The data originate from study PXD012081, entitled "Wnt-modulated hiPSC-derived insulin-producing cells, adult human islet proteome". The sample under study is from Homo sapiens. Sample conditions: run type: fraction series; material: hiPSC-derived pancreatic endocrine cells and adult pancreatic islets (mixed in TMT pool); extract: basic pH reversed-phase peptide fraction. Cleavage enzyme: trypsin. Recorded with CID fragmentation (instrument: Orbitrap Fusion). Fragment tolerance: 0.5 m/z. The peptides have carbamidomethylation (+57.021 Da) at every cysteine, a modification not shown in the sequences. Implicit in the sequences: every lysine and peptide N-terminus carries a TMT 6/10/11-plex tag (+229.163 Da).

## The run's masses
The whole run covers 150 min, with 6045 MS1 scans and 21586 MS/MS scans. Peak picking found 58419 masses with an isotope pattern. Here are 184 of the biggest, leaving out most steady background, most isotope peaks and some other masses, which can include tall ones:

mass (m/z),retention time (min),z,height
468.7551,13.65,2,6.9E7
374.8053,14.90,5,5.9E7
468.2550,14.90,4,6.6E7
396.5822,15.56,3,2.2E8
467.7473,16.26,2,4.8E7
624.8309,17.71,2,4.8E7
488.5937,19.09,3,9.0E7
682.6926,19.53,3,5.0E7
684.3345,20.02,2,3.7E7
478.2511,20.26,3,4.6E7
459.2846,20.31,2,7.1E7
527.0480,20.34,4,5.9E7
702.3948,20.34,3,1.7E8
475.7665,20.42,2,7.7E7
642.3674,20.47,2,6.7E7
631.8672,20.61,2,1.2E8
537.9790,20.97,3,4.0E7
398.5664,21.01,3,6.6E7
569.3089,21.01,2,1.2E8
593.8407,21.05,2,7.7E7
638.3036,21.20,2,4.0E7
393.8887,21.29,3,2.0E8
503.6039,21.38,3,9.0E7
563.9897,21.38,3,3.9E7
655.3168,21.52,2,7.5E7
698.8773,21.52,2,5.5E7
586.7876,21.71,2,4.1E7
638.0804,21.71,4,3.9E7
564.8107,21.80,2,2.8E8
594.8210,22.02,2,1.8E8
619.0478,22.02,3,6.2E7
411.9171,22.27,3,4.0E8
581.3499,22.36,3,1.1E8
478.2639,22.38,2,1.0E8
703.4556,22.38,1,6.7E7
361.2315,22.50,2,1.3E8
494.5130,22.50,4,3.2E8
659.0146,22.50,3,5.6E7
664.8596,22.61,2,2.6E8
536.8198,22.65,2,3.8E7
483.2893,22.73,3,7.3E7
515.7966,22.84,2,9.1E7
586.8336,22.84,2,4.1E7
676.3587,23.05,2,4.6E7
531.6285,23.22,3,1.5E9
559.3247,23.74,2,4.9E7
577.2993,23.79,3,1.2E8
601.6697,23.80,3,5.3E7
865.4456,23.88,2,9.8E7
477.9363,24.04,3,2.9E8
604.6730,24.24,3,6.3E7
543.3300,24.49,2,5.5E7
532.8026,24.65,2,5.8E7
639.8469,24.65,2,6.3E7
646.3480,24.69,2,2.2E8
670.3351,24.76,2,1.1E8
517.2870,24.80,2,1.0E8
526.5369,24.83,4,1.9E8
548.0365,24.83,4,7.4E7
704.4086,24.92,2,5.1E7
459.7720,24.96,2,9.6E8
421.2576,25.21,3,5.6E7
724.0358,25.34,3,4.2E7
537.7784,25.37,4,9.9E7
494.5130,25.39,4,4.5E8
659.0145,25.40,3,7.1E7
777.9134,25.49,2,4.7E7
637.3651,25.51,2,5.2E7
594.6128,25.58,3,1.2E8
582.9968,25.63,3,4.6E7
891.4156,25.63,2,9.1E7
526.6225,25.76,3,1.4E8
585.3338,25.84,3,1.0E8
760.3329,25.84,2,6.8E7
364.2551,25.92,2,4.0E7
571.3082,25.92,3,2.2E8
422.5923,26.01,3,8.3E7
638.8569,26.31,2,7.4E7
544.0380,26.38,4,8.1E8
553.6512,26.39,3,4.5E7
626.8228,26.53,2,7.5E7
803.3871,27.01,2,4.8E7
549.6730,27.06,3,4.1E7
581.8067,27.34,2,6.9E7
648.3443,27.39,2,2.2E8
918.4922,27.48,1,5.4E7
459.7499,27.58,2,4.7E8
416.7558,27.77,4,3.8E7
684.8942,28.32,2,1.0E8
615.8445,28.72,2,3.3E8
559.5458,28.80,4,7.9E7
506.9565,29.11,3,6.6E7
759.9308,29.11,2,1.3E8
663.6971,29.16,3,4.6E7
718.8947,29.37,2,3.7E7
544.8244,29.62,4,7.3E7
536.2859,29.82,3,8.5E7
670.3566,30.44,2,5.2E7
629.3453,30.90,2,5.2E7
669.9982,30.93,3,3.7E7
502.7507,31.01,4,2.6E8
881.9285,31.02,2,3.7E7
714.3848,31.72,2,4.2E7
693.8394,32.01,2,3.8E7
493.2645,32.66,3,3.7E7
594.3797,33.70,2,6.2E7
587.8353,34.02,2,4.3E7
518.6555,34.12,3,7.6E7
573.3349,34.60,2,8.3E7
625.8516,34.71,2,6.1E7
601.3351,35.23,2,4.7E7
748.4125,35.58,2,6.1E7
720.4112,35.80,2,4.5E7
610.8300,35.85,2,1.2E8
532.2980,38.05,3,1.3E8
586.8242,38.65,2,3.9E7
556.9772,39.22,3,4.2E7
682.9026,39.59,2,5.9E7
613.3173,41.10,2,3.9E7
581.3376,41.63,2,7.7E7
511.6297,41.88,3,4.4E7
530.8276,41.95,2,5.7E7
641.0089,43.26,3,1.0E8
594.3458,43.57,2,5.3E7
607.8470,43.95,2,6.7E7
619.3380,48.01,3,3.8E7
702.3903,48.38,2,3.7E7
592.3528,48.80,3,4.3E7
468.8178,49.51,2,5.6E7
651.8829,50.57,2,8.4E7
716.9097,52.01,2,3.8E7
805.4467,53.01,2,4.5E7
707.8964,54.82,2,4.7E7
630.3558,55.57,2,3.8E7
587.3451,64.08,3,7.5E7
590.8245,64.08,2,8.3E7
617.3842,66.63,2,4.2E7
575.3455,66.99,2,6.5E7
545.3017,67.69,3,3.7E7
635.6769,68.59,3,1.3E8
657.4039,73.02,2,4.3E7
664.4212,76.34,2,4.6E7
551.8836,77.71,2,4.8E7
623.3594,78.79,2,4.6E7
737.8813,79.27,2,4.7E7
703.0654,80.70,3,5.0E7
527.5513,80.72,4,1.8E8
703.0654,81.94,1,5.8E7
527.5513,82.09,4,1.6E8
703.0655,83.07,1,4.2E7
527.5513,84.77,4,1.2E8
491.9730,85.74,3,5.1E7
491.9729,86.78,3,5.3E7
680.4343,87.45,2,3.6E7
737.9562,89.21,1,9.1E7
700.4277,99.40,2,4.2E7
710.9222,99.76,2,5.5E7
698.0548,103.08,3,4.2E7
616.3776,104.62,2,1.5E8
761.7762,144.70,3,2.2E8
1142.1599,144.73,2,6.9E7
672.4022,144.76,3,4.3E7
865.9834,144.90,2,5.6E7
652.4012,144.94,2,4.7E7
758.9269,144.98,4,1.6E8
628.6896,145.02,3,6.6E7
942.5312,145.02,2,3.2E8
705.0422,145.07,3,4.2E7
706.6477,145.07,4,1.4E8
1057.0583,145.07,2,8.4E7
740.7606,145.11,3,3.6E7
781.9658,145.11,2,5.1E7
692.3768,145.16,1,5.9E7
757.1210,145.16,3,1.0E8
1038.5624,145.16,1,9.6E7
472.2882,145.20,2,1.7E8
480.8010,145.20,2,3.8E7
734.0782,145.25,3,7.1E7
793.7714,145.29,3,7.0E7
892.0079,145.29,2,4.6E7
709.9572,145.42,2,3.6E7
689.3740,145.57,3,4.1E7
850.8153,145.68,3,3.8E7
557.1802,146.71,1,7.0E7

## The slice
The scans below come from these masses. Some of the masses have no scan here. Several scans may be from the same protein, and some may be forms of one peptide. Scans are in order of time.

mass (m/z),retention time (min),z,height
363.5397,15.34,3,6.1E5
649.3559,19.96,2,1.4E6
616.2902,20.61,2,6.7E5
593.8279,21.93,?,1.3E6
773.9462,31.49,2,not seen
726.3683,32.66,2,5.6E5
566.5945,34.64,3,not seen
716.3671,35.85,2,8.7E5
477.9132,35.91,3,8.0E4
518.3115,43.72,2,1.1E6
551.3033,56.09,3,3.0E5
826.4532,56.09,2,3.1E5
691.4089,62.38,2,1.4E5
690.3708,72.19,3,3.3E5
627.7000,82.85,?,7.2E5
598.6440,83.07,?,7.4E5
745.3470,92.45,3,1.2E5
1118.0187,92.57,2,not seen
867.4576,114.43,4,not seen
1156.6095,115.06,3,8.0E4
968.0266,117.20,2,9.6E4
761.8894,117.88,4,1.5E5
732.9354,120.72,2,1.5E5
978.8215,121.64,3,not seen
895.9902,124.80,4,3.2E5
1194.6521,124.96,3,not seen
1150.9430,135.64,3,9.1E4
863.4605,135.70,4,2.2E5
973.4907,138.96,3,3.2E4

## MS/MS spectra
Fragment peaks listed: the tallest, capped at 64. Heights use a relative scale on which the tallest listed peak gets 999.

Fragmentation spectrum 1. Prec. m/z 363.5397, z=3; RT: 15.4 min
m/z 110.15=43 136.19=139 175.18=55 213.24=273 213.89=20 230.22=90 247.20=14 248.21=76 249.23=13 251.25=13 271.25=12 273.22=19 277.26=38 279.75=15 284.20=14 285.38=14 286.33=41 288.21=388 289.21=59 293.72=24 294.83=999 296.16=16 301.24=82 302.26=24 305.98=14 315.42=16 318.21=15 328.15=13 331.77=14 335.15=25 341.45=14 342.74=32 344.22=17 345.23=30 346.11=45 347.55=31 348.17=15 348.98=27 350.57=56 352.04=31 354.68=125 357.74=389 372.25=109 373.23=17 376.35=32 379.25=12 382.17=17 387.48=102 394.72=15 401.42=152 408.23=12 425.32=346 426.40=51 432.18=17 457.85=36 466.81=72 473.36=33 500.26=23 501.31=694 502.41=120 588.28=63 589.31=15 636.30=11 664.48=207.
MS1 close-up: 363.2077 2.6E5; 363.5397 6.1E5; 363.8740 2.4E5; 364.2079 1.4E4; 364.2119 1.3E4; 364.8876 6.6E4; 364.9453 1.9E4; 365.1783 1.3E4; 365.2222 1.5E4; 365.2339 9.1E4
Identified fragments:
175.18	y1 +R
288.21	y2 +L
425.32	y3 +H
213.24	y3 2+
588.28	y4 +Y
294.83	y4 2+
301.24	b1 +A
372.25	b2 +A
501.31	b3 +E
664.48	b4 +Y
401.42	b5 2+ +H
457.85	b6 2+ +L
473.36	a3
357.74	precursor-H2O 3+
110.15	immonium H
136.19	immonium Y
373.23	b2 13C
426.40	y3 13C
502.41	b3 13C
589.31	y4 13C
Best hit: AAEYHLR
Posterior probability: 0.99
From: G-protein-signaling modulator 1 (GPSM1, Q86YR5)

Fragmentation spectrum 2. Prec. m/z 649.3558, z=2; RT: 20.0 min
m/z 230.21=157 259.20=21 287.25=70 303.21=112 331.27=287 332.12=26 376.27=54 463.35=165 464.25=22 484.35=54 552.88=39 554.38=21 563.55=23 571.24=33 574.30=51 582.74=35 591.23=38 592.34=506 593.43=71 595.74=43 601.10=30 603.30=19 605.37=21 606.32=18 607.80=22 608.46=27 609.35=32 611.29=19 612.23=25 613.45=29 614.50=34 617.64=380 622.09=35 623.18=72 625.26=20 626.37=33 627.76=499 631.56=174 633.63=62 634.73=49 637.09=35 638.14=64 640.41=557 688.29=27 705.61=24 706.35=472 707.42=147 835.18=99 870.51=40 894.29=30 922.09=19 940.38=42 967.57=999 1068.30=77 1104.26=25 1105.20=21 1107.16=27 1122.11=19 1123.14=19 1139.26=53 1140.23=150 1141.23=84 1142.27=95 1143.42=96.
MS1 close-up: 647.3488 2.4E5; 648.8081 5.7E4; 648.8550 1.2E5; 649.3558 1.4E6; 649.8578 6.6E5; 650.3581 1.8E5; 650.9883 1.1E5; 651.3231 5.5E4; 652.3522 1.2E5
Identified fragments:
376.27	y1 +K
463.35	y2 +S
592.34	y3 +E
707.42	y4 +D
870.51	y5 +Y
967.57	y6 +P
484.35	y6 2+
331.27	b1 +T
591.23	b3 +PY
706.35	b4 +D
688.29	b4-H2O
303.21	a1
640.41	precursor-H2O 2+
464.25	y2 13C
593.43	y3 13C
Best hit: TPYDESK
Posterior probability: 0.99
From: Nucleosome-remodeling factor subunit BPTF (BPTF, Q12830)

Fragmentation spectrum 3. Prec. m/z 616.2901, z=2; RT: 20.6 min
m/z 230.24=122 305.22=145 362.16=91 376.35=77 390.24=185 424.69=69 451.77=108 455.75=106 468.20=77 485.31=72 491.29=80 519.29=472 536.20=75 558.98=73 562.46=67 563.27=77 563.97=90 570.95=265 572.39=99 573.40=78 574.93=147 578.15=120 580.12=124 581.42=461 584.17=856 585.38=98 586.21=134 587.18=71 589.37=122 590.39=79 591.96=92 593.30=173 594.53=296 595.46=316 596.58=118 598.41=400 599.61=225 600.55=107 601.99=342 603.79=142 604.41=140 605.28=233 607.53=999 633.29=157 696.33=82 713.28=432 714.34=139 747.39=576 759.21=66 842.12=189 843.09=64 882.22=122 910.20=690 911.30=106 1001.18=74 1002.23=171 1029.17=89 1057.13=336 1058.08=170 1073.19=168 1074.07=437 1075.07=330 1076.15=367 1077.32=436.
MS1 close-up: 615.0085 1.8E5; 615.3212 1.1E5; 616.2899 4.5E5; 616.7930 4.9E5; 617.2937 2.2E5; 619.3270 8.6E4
Identified fragments:
485.31	y3 +YFR
713.28	y5 +NN
390.24	b1 +C
519.29	b2 +E
633.29	b3 +N
747.39	b4 +N
910.20	b5 +Y
305.22	y2-NH3
468.20	y3-NH3
696.33	y5-NH3
362.16	a1
491.29	a2
605.28	a3
607.53	precursor-H2O 2+
714.34	y5 13C
911.30	b5 13C
Best hit: CENNYFR
Posterior probability: 0.99
From: Ephrin type-A receptor 3 (EPHA3, P29320)

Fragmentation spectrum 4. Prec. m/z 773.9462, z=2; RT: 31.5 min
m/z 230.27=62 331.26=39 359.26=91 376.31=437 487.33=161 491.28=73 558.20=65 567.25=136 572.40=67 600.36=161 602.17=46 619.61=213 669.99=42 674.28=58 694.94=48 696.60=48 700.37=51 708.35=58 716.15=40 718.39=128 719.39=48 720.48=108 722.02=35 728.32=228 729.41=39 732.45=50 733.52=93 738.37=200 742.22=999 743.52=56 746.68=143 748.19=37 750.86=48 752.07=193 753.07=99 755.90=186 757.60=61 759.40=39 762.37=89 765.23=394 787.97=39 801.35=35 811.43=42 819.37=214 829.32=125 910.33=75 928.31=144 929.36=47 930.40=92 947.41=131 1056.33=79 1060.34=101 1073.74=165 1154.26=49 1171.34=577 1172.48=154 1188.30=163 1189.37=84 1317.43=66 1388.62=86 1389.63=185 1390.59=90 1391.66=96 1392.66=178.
Identified fragments:
376.31	y1 +K
491.28	y2 +D
718.39	y4 +VQ
819.37	y5 +T
947.41	y6 +Q
1060.34	y7 +L
359.26	b1 +E
487.33	b2 +Q
600.36	b3 +L
728.32	b4 +Q
829.32	b5 +T
928.31	b6 +V
1056.33	b7 +Q
1171.34	b8 +D
602.17	y3-NH3
930.40	y6-NH3
811.43	b5-H2O
910.33	b6-H2O
331.26	a1
572.40	a3
765.23	precursor-H2O 2+
719.39	y4 13C
729.41	b4 13C
1172.48	b8 13C
Best hit: EQLQTVQDK
Posterior probability: 0.99
From: Ankyrin-2 (ANK2, Q01484)

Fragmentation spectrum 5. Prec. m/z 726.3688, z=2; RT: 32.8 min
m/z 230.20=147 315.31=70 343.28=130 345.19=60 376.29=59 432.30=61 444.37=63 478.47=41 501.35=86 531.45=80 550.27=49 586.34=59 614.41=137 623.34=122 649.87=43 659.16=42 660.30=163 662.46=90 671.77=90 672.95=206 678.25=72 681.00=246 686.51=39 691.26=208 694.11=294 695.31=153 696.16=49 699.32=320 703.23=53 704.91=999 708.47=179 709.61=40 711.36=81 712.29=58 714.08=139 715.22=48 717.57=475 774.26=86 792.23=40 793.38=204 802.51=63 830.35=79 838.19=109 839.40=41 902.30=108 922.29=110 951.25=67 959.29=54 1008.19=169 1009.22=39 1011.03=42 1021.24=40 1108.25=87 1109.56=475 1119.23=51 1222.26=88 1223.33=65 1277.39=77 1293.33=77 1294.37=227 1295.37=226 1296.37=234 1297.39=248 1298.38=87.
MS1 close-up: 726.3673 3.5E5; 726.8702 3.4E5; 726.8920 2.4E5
Identified fragments:
550.27	y5
678.25	y6 +Q
838.19	y7 +C
951.25	y8 +L
1008.19	y9 +G
1109.56	y10 +T
343.28	b1 +L
444.37	b2 +T
501.35	b3 +G
614.41	b4 +L
774.26	b5 +C
902.30	b6 +Q
959.29	b7 +G
1277.39	b10 +CGT
660.30	y6-H2O
586.34	a4
717.57	precursor-H2O 2+
1009.22	y9 13C
Best hit: LTGLCQGCGTR
Posterior probability: 0.99
From: Cell surface hyaluronidase CEMIP2 (CEMIP2, Q9UHN6)

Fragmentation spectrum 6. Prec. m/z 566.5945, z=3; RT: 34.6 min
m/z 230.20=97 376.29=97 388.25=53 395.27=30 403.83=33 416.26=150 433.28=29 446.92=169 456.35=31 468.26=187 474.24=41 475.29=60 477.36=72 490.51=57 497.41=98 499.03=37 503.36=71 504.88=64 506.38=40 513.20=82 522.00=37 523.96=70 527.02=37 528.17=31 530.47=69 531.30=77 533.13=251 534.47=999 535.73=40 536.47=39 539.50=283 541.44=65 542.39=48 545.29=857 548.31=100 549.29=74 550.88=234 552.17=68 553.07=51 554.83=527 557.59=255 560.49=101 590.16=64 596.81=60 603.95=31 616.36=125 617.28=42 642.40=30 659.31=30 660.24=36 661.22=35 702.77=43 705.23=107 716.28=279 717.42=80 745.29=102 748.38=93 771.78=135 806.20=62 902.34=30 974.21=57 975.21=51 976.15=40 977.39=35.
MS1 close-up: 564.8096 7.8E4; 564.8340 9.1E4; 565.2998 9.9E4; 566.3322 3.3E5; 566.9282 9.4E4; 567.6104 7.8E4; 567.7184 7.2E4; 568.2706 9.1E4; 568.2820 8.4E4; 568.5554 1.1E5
Identified fragments:
590.16	y5
806.20	y7 +TD
403.83	y7 2+
477.36	y8 2+ +M(ox)
503.36	b2 +CL
616.36	b3 +L
745.29	b4 +E
446.92	b5 2+ +M(ox)
497.41	b6 2+ +T
554.83	b7 2+ +D
468.26	y8-H2O 2+
533.13	y9-NH3 2+ or y9-H2O 2+
705.23	y6 or b10 2+
617.28	b3 13C
Best hit: CLLEM(ox)TDDDANR
Posterior probability: 0.90
From: Focadhesin (FOCAD, Q5VW36)

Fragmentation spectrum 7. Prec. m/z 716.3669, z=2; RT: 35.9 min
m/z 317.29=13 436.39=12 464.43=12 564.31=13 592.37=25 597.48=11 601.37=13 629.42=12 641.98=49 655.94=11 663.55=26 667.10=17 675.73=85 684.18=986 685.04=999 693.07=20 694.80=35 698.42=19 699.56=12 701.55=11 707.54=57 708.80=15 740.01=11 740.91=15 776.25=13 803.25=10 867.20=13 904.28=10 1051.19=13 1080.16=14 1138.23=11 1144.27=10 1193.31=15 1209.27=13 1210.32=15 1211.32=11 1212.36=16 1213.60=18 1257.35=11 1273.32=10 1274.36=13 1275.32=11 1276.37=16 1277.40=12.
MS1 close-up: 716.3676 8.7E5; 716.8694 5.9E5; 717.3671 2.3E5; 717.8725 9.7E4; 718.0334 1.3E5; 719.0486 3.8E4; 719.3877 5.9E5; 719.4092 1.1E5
Identified fragments:
592.37	b3 +SFQ
Best hit: SFQM(ox)QYNLR
Posterior probability: 0.90
From: Aspartate--tRNA ligase, mitochondrial (DARS2, Q6PI48)

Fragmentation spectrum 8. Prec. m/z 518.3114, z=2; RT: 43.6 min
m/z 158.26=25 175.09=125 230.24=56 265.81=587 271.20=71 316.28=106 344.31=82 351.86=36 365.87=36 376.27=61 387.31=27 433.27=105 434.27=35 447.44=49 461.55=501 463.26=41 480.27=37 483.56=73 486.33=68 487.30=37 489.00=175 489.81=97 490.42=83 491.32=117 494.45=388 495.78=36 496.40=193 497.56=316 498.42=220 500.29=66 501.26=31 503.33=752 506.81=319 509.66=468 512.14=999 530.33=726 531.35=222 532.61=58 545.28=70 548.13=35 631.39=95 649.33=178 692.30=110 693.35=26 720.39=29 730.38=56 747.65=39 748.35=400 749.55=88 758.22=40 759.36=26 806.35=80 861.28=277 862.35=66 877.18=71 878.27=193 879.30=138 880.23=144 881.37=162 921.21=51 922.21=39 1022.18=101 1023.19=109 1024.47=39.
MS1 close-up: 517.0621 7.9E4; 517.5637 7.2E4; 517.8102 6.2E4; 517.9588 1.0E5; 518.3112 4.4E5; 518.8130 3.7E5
Identified fragments:
175.09	y1 +R
387.31	y3 +VL
545.28	y5 +GT
692.30	y6 +F
344.31	b1 +N
491.32	b2 +F
548.13	b3 +G
649.33	b4 +T
748.35	b5 +V
271.20	y2-NH3
530.33	b3-H2O
631.39	b4-H2O
730.38	b5-H2O
316.28	a1
463.26	a2
720.39	a5
509.66	precursor-H2O 2+
531.35	b3-H2O 13C
693.35	y6 13C
749.55	b5 13C
Best hit: NFGTVLR
Posterior probability: 0.99
From: Nucleosome-remodeling factor subunit BPTF (BPTF, Q12830)

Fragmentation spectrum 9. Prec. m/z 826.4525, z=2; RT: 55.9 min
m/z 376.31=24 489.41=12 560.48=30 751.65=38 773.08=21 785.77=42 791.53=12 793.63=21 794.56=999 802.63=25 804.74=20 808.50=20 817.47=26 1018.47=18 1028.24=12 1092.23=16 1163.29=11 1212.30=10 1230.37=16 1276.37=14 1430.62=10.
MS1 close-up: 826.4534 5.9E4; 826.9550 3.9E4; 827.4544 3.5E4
Identified fragments:
376.31	y1 +K
489.41	y2 +L
560.48	y3 +A
802.63	y5 +LE
817.47	precursor-H2O 2+
Best hit: QM(ox)ESELEALK
Posterior probability: 0.90
From: Serine/threonine-protein kinase MRCK beta (CDC42BPB, Q9Y5S2)

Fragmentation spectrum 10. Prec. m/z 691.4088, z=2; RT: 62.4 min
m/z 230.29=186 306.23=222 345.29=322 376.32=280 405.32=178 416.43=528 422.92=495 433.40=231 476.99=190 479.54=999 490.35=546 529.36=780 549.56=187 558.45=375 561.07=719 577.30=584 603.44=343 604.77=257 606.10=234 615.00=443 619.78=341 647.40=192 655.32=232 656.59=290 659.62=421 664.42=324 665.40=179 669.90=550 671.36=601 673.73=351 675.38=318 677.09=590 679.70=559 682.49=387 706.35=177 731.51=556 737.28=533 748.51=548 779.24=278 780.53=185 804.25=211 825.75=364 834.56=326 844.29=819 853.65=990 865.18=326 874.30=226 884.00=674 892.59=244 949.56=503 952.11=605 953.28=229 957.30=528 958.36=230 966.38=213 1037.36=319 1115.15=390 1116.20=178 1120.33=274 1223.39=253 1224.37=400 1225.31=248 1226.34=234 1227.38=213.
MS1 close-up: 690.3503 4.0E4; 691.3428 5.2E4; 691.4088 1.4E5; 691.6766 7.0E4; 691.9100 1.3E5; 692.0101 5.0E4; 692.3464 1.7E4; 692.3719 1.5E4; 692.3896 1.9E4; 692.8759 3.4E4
Identified fragments:
376.32	y1 +K
433.40	y2 +G
490.35	y3 +G
603.44	y4 +L
853.65	y6 +YS
345.29	b1 +D
529.36	b3 +AI
892.59	b6 +YSL
949.56	b7 +G
682.49	precursor-H2O 2+
Best hit: DAIYSLGGK
Posterior probability: 0.99
From: Kelch repeat and BTB domain-containing protein 4 (KBTBD4, Q9NVX7)

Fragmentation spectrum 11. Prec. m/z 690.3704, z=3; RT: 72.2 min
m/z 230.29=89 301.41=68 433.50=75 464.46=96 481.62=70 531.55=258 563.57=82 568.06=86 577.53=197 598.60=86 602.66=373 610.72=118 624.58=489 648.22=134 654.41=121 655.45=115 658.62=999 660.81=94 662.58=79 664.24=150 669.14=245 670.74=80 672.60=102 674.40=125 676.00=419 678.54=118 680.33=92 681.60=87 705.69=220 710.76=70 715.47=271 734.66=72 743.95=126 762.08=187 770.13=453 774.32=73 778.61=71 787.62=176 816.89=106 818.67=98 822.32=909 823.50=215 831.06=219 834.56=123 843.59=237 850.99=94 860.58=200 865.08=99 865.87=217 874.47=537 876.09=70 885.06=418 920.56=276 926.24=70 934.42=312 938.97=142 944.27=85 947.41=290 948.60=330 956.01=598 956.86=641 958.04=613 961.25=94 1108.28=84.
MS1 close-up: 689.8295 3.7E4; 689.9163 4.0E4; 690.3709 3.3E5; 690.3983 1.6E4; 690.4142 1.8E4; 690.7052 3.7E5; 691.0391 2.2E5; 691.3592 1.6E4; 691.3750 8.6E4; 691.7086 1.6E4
Identified fragments:
654.41	y6
563.57	y10 2+
734.66	y13 2+ +LQT
770.13	y14 2+ +A
834.56	y15 2+ +E
885.06	y16 2+ +T
301.41	b1 +A
531.55	b3 +TE
602.66	b4 +A
715.47	b5 +L
843.59	b6 +Q
624.58	b9 2+ +TFR
743.95	b12 2+ +PAA
787.62	b13 2+ +S
831.06	b14 2+ +S
874.47	b15 2+ +S
876.09	y16-H2O 2+
778.61	b13-H2O 2+
822.32	y8 or b14-H2O 2+
Best hit: ATEALQTFRPAASSSFR
Posterior probability: 0.99
From: Tripartite motif-containing protein 46 (TRIM46, Q7Z4K8)

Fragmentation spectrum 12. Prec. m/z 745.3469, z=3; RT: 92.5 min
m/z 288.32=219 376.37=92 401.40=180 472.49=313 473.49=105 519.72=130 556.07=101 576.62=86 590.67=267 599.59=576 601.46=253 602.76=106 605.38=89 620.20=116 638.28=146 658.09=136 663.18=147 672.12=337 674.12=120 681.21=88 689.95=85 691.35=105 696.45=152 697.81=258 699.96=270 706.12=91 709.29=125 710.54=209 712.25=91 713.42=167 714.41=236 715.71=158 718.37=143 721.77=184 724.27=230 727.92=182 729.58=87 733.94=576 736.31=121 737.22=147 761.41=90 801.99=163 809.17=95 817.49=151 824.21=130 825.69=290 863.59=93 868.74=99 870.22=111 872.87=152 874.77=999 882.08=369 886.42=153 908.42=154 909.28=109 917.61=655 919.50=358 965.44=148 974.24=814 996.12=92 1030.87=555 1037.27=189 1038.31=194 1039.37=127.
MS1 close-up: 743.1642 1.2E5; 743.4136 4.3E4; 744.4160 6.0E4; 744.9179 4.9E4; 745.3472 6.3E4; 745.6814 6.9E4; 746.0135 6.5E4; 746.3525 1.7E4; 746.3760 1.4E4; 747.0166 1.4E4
Identified fragments:
288.32	y2 +IR
401.40	y3 +I
472.49	y4 +A
601.46	y5 +E
714.41	y6 +L
874.77	y7 +C
620.20	y10 2+ +NSY
706.12	y12 2+ +GD
638.28	b4
556.07	b9 2+
599.59	b10 2+ +S
681.21	b11 2+ +Y
817.49	b13 2+ +CL
882.08	b14 2+ +E
917.61	b15 2+ +A
974.24	b16 2+ +I
1030.87	b17 2+ +I
691.35	b5-H2O
672.12	b11-H2O 2+
376.37	a2
872.87	y15 2+ or b14-H2O 2+
473.49	y4 13C
Best hit: SSSM(ox)ADGDNSYCLEAIIR
Posterior probability: 0.99
From: Unconventional myosin-Vb (MYO5B, Q9ULV0)

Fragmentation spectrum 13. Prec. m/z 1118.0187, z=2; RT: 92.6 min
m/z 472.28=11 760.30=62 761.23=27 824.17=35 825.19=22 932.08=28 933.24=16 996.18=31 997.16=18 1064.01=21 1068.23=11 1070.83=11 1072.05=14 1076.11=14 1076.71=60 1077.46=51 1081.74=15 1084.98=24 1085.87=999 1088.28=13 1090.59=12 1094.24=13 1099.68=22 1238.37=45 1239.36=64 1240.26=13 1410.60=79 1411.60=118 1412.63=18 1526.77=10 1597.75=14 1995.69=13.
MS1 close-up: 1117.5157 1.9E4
Identified fragments:
1238.37	y10
1410.60	y12 +GD
824.17	b6
996.18	b8 +GD
825.19	b6 13C
997.16	b8 13C
Best hit: SSSM(ox)ADGDNSYCLEAIIR selected as M+1
Posterior probability: 0.50
Other contenders: SSSM(ox)ADGDN(deam)SYCLEAIIR (0.05); none of these (0.45)
Deamidation and a 13C precursor both add about 1 Da.
From: Unconventional myosin-Vb (MYO5B, Q9ULV0), if the peptide is right

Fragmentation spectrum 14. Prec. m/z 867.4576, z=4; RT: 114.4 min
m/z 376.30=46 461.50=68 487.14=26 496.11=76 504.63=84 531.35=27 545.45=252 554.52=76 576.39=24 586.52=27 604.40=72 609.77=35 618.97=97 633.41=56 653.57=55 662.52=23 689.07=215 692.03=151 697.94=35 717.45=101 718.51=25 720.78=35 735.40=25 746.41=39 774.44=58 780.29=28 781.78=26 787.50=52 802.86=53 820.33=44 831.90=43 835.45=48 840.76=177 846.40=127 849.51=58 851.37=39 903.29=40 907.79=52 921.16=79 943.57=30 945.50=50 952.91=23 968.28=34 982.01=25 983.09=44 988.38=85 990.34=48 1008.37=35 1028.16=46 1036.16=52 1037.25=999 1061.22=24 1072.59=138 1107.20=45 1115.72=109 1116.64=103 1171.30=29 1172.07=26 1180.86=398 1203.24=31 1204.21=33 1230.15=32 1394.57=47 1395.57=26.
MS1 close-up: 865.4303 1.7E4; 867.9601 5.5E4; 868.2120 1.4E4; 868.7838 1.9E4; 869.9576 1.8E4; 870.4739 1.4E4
Identified fragments:
376.30	y1 +K
633.41	y3 +EQ
531.35	y7 2+
1037.25	y14 2+
692.03	y14 3+
1072.59	y15 2+ +A
1180.86	y17 2+ +ES
1230.15	y18 2+ +V
604.40	b4
717.45	b5 +L
774.44	b6 +G
618.97	b10 2+
576.39	a4
988.38	y23 3+ or y13 2+
718.51	b5 13C
Best hit: TSSVLGM(ox)SVESAPAVEEEKGEELEQK
Posterior probability: 0.99
From: TP53-binding protein 1 (TP53BP1, Q12888)

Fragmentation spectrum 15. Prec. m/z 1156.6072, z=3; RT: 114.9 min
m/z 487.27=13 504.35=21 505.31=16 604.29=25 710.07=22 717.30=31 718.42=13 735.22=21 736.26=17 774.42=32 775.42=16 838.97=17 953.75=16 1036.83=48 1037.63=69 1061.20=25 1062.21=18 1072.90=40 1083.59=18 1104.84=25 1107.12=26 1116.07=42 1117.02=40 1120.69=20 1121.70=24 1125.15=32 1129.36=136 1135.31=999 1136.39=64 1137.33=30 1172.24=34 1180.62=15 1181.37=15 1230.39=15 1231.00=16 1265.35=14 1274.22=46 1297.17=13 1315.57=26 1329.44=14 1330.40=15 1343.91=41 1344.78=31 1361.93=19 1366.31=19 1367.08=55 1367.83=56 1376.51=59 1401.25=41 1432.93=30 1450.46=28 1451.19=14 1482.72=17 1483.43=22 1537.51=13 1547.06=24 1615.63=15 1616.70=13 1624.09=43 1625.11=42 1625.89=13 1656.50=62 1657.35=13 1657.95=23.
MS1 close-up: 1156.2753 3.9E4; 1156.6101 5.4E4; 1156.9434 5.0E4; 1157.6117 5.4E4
Identified fragments:
504.35	y2 +QK
1072.90	y15 2+
1116.07	y16 2+ +S
604.29	b4
717.30	b5 +L
774.42	b6 +G
1107.12	y16-H2O 2+
718.42	b5 13C
775.42	b6 13C
Best hit: TSSVLGM(ox)SVESAPAVEEEKGEELEQK selected as M+1
Posterior probability: 0.70
Other contenders: none of these (0.30)
From: TP53-binding protein 1 (TP53BP1, Q12888), if the peptide is right

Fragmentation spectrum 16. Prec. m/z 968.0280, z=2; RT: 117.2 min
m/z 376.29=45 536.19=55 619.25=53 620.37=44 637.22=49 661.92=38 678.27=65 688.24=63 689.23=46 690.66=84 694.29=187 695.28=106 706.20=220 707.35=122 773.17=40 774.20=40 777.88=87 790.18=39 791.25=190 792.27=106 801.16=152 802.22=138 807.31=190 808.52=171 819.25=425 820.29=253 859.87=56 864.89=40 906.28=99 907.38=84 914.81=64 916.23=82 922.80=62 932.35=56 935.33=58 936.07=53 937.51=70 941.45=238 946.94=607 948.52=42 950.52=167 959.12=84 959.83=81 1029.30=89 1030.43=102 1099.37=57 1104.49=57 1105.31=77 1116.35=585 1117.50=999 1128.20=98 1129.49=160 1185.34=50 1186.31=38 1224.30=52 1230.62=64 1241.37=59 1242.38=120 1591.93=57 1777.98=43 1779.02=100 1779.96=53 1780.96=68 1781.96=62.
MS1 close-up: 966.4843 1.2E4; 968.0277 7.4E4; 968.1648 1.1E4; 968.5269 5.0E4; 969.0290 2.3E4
Identified fragments:
376.29	y1 +K
536.19	y2 +C
637.22	y3 +T
694.29	y4 +G
807.31	y5 +L
906.28	y6 +V
1116.35	y8 +PL
706.20	b4
819.25	b5 +I
916.23	b6 +P
1029.30	b7 +L
1128.20	b8 +V
1241.37	b9 +L
790.18	y5-NH3
1099.37	y8-NH3
688.24	b4-H2O
801.16	b5-H2O
678.27	a4
791.25	a5
959.12	precursor-H2O 2+
959.83	precursor-NH3 2+
695.28	y4 13C
707.35	b4 13C
820.29	b5 13C
Best hit: DCNSIPLVLGTCK
Posterior probability: 0.99
From: Ephrin type-A receptor 3 (EPHA3, P29320)

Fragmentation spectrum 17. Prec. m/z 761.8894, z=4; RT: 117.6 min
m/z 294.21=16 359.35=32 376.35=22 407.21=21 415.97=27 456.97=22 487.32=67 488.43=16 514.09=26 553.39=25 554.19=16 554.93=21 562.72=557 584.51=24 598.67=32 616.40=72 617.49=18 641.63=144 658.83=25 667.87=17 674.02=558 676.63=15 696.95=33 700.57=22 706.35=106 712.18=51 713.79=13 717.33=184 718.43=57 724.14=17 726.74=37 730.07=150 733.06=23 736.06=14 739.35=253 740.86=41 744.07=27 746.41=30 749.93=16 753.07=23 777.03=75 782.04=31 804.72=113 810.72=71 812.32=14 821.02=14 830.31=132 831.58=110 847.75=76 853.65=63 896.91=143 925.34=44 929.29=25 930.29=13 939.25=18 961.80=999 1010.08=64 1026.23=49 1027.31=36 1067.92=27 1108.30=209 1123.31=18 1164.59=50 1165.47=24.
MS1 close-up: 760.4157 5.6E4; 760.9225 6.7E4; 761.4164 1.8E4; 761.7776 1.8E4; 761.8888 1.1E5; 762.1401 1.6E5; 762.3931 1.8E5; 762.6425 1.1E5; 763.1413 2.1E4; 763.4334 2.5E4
Identified fragments:
487.32	y4
616.40	y5 +E
717.33	y6 +T
830.31	y7 +I
562.72	y10 2+ +PPV
584.51	b3 +IQI
782.04	b11 2+
831.58	b12 2+ +V
896.91	b13 2+ +M
961.80	b14 2+ +E
641.63	b14 3+
1010.08	b15 2+ +P
674.02	b15 3+
706.35	b16 3+ +P
1108.30	b17 2+ +V
739.35	b17 3+
1164.59	b18 2+ +I
488.43	y4 13C
617.49	y5 13C
718.43	y6 13C
Best hit: IQIPEEYEGHHVMEPPVITEQSPR
Posterior probability: 0.99
From: Neural cell adhesion molecule L1 (L1CAM, P32004)

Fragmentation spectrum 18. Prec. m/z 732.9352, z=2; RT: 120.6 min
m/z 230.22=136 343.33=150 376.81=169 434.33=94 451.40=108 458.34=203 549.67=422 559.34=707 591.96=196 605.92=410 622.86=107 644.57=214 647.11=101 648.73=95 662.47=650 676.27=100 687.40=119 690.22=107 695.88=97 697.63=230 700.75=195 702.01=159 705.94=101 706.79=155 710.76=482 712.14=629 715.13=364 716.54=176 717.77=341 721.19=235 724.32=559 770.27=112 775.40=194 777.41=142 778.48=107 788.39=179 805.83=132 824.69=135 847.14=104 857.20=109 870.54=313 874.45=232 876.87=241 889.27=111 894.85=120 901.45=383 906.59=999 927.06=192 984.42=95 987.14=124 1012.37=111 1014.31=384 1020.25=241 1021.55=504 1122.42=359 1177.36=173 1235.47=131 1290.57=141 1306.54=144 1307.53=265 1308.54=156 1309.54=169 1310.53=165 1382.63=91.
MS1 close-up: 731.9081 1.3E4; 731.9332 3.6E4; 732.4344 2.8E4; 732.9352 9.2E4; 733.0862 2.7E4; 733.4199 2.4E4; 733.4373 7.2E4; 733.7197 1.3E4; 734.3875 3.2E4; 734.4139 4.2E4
Identified fragments:
451.40	y3 +YLR
906.59	y7
1021.55	y8 +D
1122.42	y9 +T
343.33	b1 +L
559.34	b3 +TD
687.40	b4 +Q
788.39	b5 +T
901.45	b6 +L
1290.57	b9 +IYL
770.27	b5-H2O
724.32	precursor-H2O 2+
Best hit: LTDQTLIYLR
Posterior probability: 0.99
From: Lysine-specific demethylase 2A (KDM2A, Q9Y2K7)

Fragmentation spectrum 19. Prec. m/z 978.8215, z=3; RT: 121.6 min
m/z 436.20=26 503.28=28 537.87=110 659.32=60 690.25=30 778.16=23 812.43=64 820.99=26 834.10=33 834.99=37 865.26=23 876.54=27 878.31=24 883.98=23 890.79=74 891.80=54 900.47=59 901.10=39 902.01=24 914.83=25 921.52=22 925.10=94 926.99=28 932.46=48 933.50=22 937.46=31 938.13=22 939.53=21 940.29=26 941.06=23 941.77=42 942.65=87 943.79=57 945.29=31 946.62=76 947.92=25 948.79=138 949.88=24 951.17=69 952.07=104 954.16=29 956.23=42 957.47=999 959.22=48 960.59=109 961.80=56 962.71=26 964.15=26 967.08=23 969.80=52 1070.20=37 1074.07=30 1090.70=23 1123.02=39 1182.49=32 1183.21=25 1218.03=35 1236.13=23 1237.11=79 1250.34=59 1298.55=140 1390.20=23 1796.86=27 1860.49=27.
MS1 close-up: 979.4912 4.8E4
Identified fragments:
436.20	y3 +FNR
1123.02	y21 2+
690.25	b4
537.87	b7 2+ +LRD
1250.34	b22 2+
942.65	b6-NH3
943.79	b6-NH3 13C
Best hit: DSEELRDPAGPGTLIM(ox)ATGVQDFNR
Posterior probability: 0.90
From: GRAM domain-containing protein 4 (GRAMD4, Q6IC98)

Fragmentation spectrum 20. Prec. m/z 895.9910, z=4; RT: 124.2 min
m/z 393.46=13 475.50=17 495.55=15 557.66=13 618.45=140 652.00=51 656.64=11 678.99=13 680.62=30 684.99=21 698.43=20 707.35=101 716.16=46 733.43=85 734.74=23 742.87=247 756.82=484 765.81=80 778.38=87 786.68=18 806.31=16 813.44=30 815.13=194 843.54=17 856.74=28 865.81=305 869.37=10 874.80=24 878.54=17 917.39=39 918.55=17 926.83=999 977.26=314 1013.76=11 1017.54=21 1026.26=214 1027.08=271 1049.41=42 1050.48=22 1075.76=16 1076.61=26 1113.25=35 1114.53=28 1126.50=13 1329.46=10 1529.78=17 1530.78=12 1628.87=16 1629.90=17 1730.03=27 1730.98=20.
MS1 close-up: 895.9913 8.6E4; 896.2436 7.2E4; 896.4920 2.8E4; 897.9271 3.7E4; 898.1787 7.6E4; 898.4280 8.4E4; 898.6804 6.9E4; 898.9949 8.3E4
Identified fragments:
742.87	y9 2+
778.38	y10 2+ +A
926.83	y13 2+ +PEA
977.26	y14 2+ +T
652.00	y14 3+
1027.08	y15 2+ +V
1076.61	y16 2+ +V
733.43	b5
917.39	b7 +PS
1529.78	b13
1628.87	b14 +V
815.13	b14 2+
1730.03	b15 +T
865.81	b15 2+
1049.41	b19 2+
1017.54	y15-H2O 2+
918.55	b7 13C
1530.78	b13 13C
1629.90	b14 13C
1730.98	b15 13C
Best hit: YGPGEPSPVSETVVTPEAAPEKNPVDVK
Posterior probability: 0.99
From: Neural cell adhesion molecule L1 (L1CAM, P32004)

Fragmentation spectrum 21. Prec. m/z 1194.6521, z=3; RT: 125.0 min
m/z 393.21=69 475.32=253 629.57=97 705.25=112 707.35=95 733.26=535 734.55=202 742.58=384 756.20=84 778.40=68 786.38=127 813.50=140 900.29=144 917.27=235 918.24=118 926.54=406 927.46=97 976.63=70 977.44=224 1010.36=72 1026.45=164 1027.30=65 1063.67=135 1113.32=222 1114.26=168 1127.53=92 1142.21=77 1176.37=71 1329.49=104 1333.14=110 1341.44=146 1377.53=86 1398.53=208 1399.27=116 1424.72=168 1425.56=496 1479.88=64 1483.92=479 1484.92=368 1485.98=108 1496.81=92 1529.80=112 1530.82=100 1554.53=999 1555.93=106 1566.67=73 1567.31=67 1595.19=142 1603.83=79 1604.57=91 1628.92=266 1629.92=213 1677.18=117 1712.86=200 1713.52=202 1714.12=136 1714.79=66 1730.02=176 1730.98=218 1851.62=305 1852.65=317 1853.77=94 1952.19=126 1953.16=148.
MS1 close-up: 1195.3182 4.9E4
Identified fragments:
475.32	y2 +VK
786.38	y5 +PVD
900.29	y6 +N
629.57	y7 2+ +K
1483.92	y9 +PE
742.58	y9 2+
778.40	y10 2+ +A
813.50	y11 2+ +A
1851.62	y13 +PE
926.54	y13 2+
977.44	y14 2+ +T
1026.45	y15 2+ +V
1424.72	y23 2+
1566.67	y26 2+ +PGE
1595.19	y27 2+ +G
1063.67	y27 3+
393.21	b1 +Y
733.26	b5
917.27	b7 +PS
1113.32	b9 +PV
1329.49	b11 +SE
1529.80	b13 +TV
1628.92	b14 +V
1730.02	b15 +T
1341.44	b22 2+
1398.53	b23 2+ +N
1603.83	b27 2+
705.25	a5
918.24	b7 13C
1114.26	b9 13C
1484.92	y9 13C
1530.82	b13 13C
1629.92	b14 13C
1730.98	b15 13C
1852.65	y13 13C
Best hit: YGPGEPSPVSETVVTPEAAPEKNPVDVK selected as M+1
Posterior probability: 0.90
Other contenders: YGPGEPSPVSETVVTPEAAPEKN(deam)PVDVK (0.05)
Deamidation and a 13C precursor both add about 1 Da.
From: Neural cell adhesion molecule L1 (L1CAM, P32004)

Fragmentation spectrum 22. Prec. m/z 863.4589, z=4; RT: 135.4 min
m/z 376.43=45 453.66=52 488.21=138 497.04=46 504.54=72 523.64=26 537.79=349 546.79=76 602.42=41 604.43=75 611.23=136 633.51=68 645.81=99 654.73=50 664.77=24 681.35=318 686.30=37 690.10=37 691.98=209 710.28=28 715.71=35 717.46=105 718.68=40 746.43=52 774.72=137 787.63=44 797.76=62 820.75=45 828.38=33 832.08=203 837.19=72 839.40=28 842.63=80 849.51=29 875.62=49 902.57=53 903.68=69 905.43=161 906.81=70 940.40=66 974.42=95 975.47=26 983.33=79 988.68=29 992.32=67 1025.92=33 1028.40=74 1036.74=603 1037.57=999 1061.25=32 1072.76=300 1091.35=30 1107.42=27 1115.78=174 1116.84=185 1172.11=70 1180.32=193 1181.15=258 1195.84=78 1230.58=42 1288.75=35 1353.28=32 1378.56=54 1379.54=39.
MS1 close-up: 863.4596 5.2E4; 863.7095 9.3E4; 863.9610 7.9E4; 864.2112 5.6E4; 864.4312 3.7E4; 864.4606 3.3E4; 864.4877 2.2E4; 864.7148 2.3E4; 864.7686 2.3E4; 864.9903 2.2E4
Relative to scan 14, the neutral mass is about 15.99 Da lighter. The peaks in common include scan 14's b4, b5, y1, y3, y14 3+ and y15 2+.
Identified fragments:
376.43	y1 +K
504.54	y2 +Q
633.51	y3 +E
875.62	y5 +EL
988.68	y13 2+
1036.74	y14 2+ +P
691.98	y14 3+
1072.76	y15 2+ +A
604.43	b4
717.46	b5 +L
905.43	b7 +GM
1195.84	b19 2+
1288.75	b21 2+ +GE
1353.28	b22 2+ +E
974.42	b8-H2O
774.72	y9 2+ or b6
975.47	b8-H2O 13C
Best hit: TSSVLGMSVESAPAVEEEKGEELEQK
Posterior probability: 0.99
From: TP53-binding protein 1 (TP53BP1, Q12888)

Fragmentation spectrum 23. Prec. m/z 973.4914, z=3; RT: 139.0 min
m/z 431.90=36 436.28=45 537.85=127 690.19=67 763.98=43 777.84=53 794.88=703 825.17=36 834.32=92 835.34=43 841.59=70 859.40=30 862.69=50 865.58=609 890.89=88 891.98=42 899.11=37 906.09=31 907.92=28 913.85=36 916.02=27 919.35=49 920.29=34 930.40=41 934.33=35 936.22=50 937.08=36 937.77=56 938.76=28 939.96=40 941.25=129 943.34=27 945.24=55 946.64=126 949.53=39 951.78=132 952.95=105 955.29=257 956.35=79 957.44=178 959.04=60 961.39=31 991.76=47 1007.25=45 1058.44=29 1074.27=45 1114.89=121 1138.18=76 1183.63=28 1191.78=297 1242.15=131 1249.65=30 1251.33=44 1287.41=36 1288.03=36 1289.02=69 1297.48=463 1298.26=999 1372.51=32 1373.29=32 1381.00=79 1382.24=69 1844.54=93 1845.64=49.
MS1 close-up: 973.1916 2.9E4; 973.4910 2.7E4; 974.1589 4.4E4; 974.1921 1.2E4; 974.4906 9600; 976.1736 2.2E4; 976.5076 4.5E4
Against scan 19, the neutral mass is about 15.99 Da lighter. Recurring here: scan 19's b4 and b7 2+. Moved by the same mass, divided by the ion's charge: scan 19's y21 2+ to 1114.89.
Identified fragments:
936.22	y8
1007.25	y9 +A
1138.18	y10 +M
1251.33	y11 +I
1844.54	y18
1058.44	y20 2+ +RD
1114.89	y21 2+ +L
1287.41	y24 2+ +SEE
431.90	b2 +DS
690.19	b4 +EE
959.04	b6 +LR
1074.27	b7 +D
537.85	b7 2+
834.32	b14 2+
890.89	b15 2+ +I
991.76	b17 2+ +MA
1372.51	b24 2+
941.25	b6-H2O
825.17	b14-H2O 2+
865.58	y17-H2O 2+ or y17-NH3 2+
1242.15	b9 or b22 2+
937.08	y8 13C
1845.64	y18 13C
Best hit: DSEELRDPAGPGTLIMATGVQDFNR
Posterior probability: 0.99
From: GRAM domain-containing protein 4 (GRAMD4, Q6IC98)

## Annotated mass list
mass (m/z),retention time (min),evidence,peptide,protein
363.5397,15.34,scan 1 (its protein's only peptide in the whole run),AAEYHLR,GPSM1 (rests on one peptide)
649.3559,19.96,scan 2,TPYDESK,BPTF
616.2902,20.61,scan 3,CENNYFR,EPHA3
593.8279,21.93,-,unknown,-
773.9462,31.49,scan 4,EQLQTVQDK,ANK2
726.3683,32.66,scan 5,LTGLCQGCGTR,CEMIP2
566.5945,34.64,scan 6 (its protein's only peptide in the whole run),CLLEM(ox)TDDDANR,FOCAD (rests on one peptide)
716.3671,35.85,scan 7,SFQM(ox)QYNLR,DARS2
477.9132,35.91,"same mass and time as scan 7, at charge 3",SFQM(ox)QYNLR,DARS2
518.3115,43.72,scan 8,NFGTVLR,BPTF
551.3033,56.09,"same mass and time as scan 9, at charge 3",QM(ox)ESELEALK,CDC42BPB
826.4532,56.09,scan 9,QM(ox)ESELEALK,CDC42BPB
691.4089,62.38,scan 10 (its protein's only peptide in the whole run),DAIYSLGGK,KBTBD4 (rests on one peptide)
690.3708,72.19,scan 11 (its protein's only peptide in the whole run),ATEALQTFRPAASSSFR,TRIM46 (rests on one peptide)
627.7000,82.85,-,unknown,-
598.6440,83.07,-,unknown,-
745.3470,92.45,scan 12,SSSM(ox)ADGDNSYCLEAIIR,MYO5B
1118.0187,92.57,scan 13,SSSM(ox)ADGDNSYCLEAIIR selected as M+1 (uncertain),"MYO5B, if the peptide is right"
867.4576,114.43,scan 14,TSSVLGM(ox)SVESAPAVEEEKGEELEQK,TP53BP1
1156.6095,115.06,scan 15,TSSVLGM(ox)SVESAPAVEEEKGEELEQK selected as M+1 (uncertain),"TP53BP1, if the peptide is right"
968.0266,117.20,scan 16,DCNSIPLVLGTCK,EPHA3
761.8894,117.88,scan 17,IQIPEEYEGHHVMEPPVITEQSPR,L1CAM
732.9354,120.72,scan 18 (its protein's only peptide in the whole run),LTDQTLIYLR,KDM2A (rests on one peptide)
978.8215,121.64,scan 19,DSEELRDPAGPGTLIM(ox)ATGVQDFNR,GRAMD4
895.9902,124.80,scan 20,YGPGEPSPVSETVVTPEAAPEKNPVDVK,L1CAM
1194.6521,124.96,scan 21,YGPGEPSPVSETVVTPEAAPEKNPVDVK selected as M+1,L1CAM
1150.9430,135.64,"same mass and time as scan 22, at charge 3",TSSVLGMSVESAPAVEEEKGEELEQK,TP53BP1
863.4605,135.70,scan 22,TSSVLGMSVESAPAVEEEKGEELEQK,TP53BP1
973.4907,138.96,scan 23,DSEELRDPAGPGTLIMATGVQDFNR,GRAMD4

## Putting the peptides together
- Scans 2 and 8: 2 peptides of Nucleosome-remodeling factor subunit BPTF (BPTF, Q12830). These scans cover residues 255-261 and 2874-2880 of its 3046 residues.
- Scans 3 and 16: 2 peptides of Ephrin type-A receptor 3 (EPHA3, P29320). These scans cover residues 105-117 and 306-312 of its 983 residues.
- Scans 17, 20 and 21: 2 peptides of Neural cell adhesion molecule L1 (L1CAM, P32004). These scans cover residues 20-43 and 695-722 of its 1257 residues.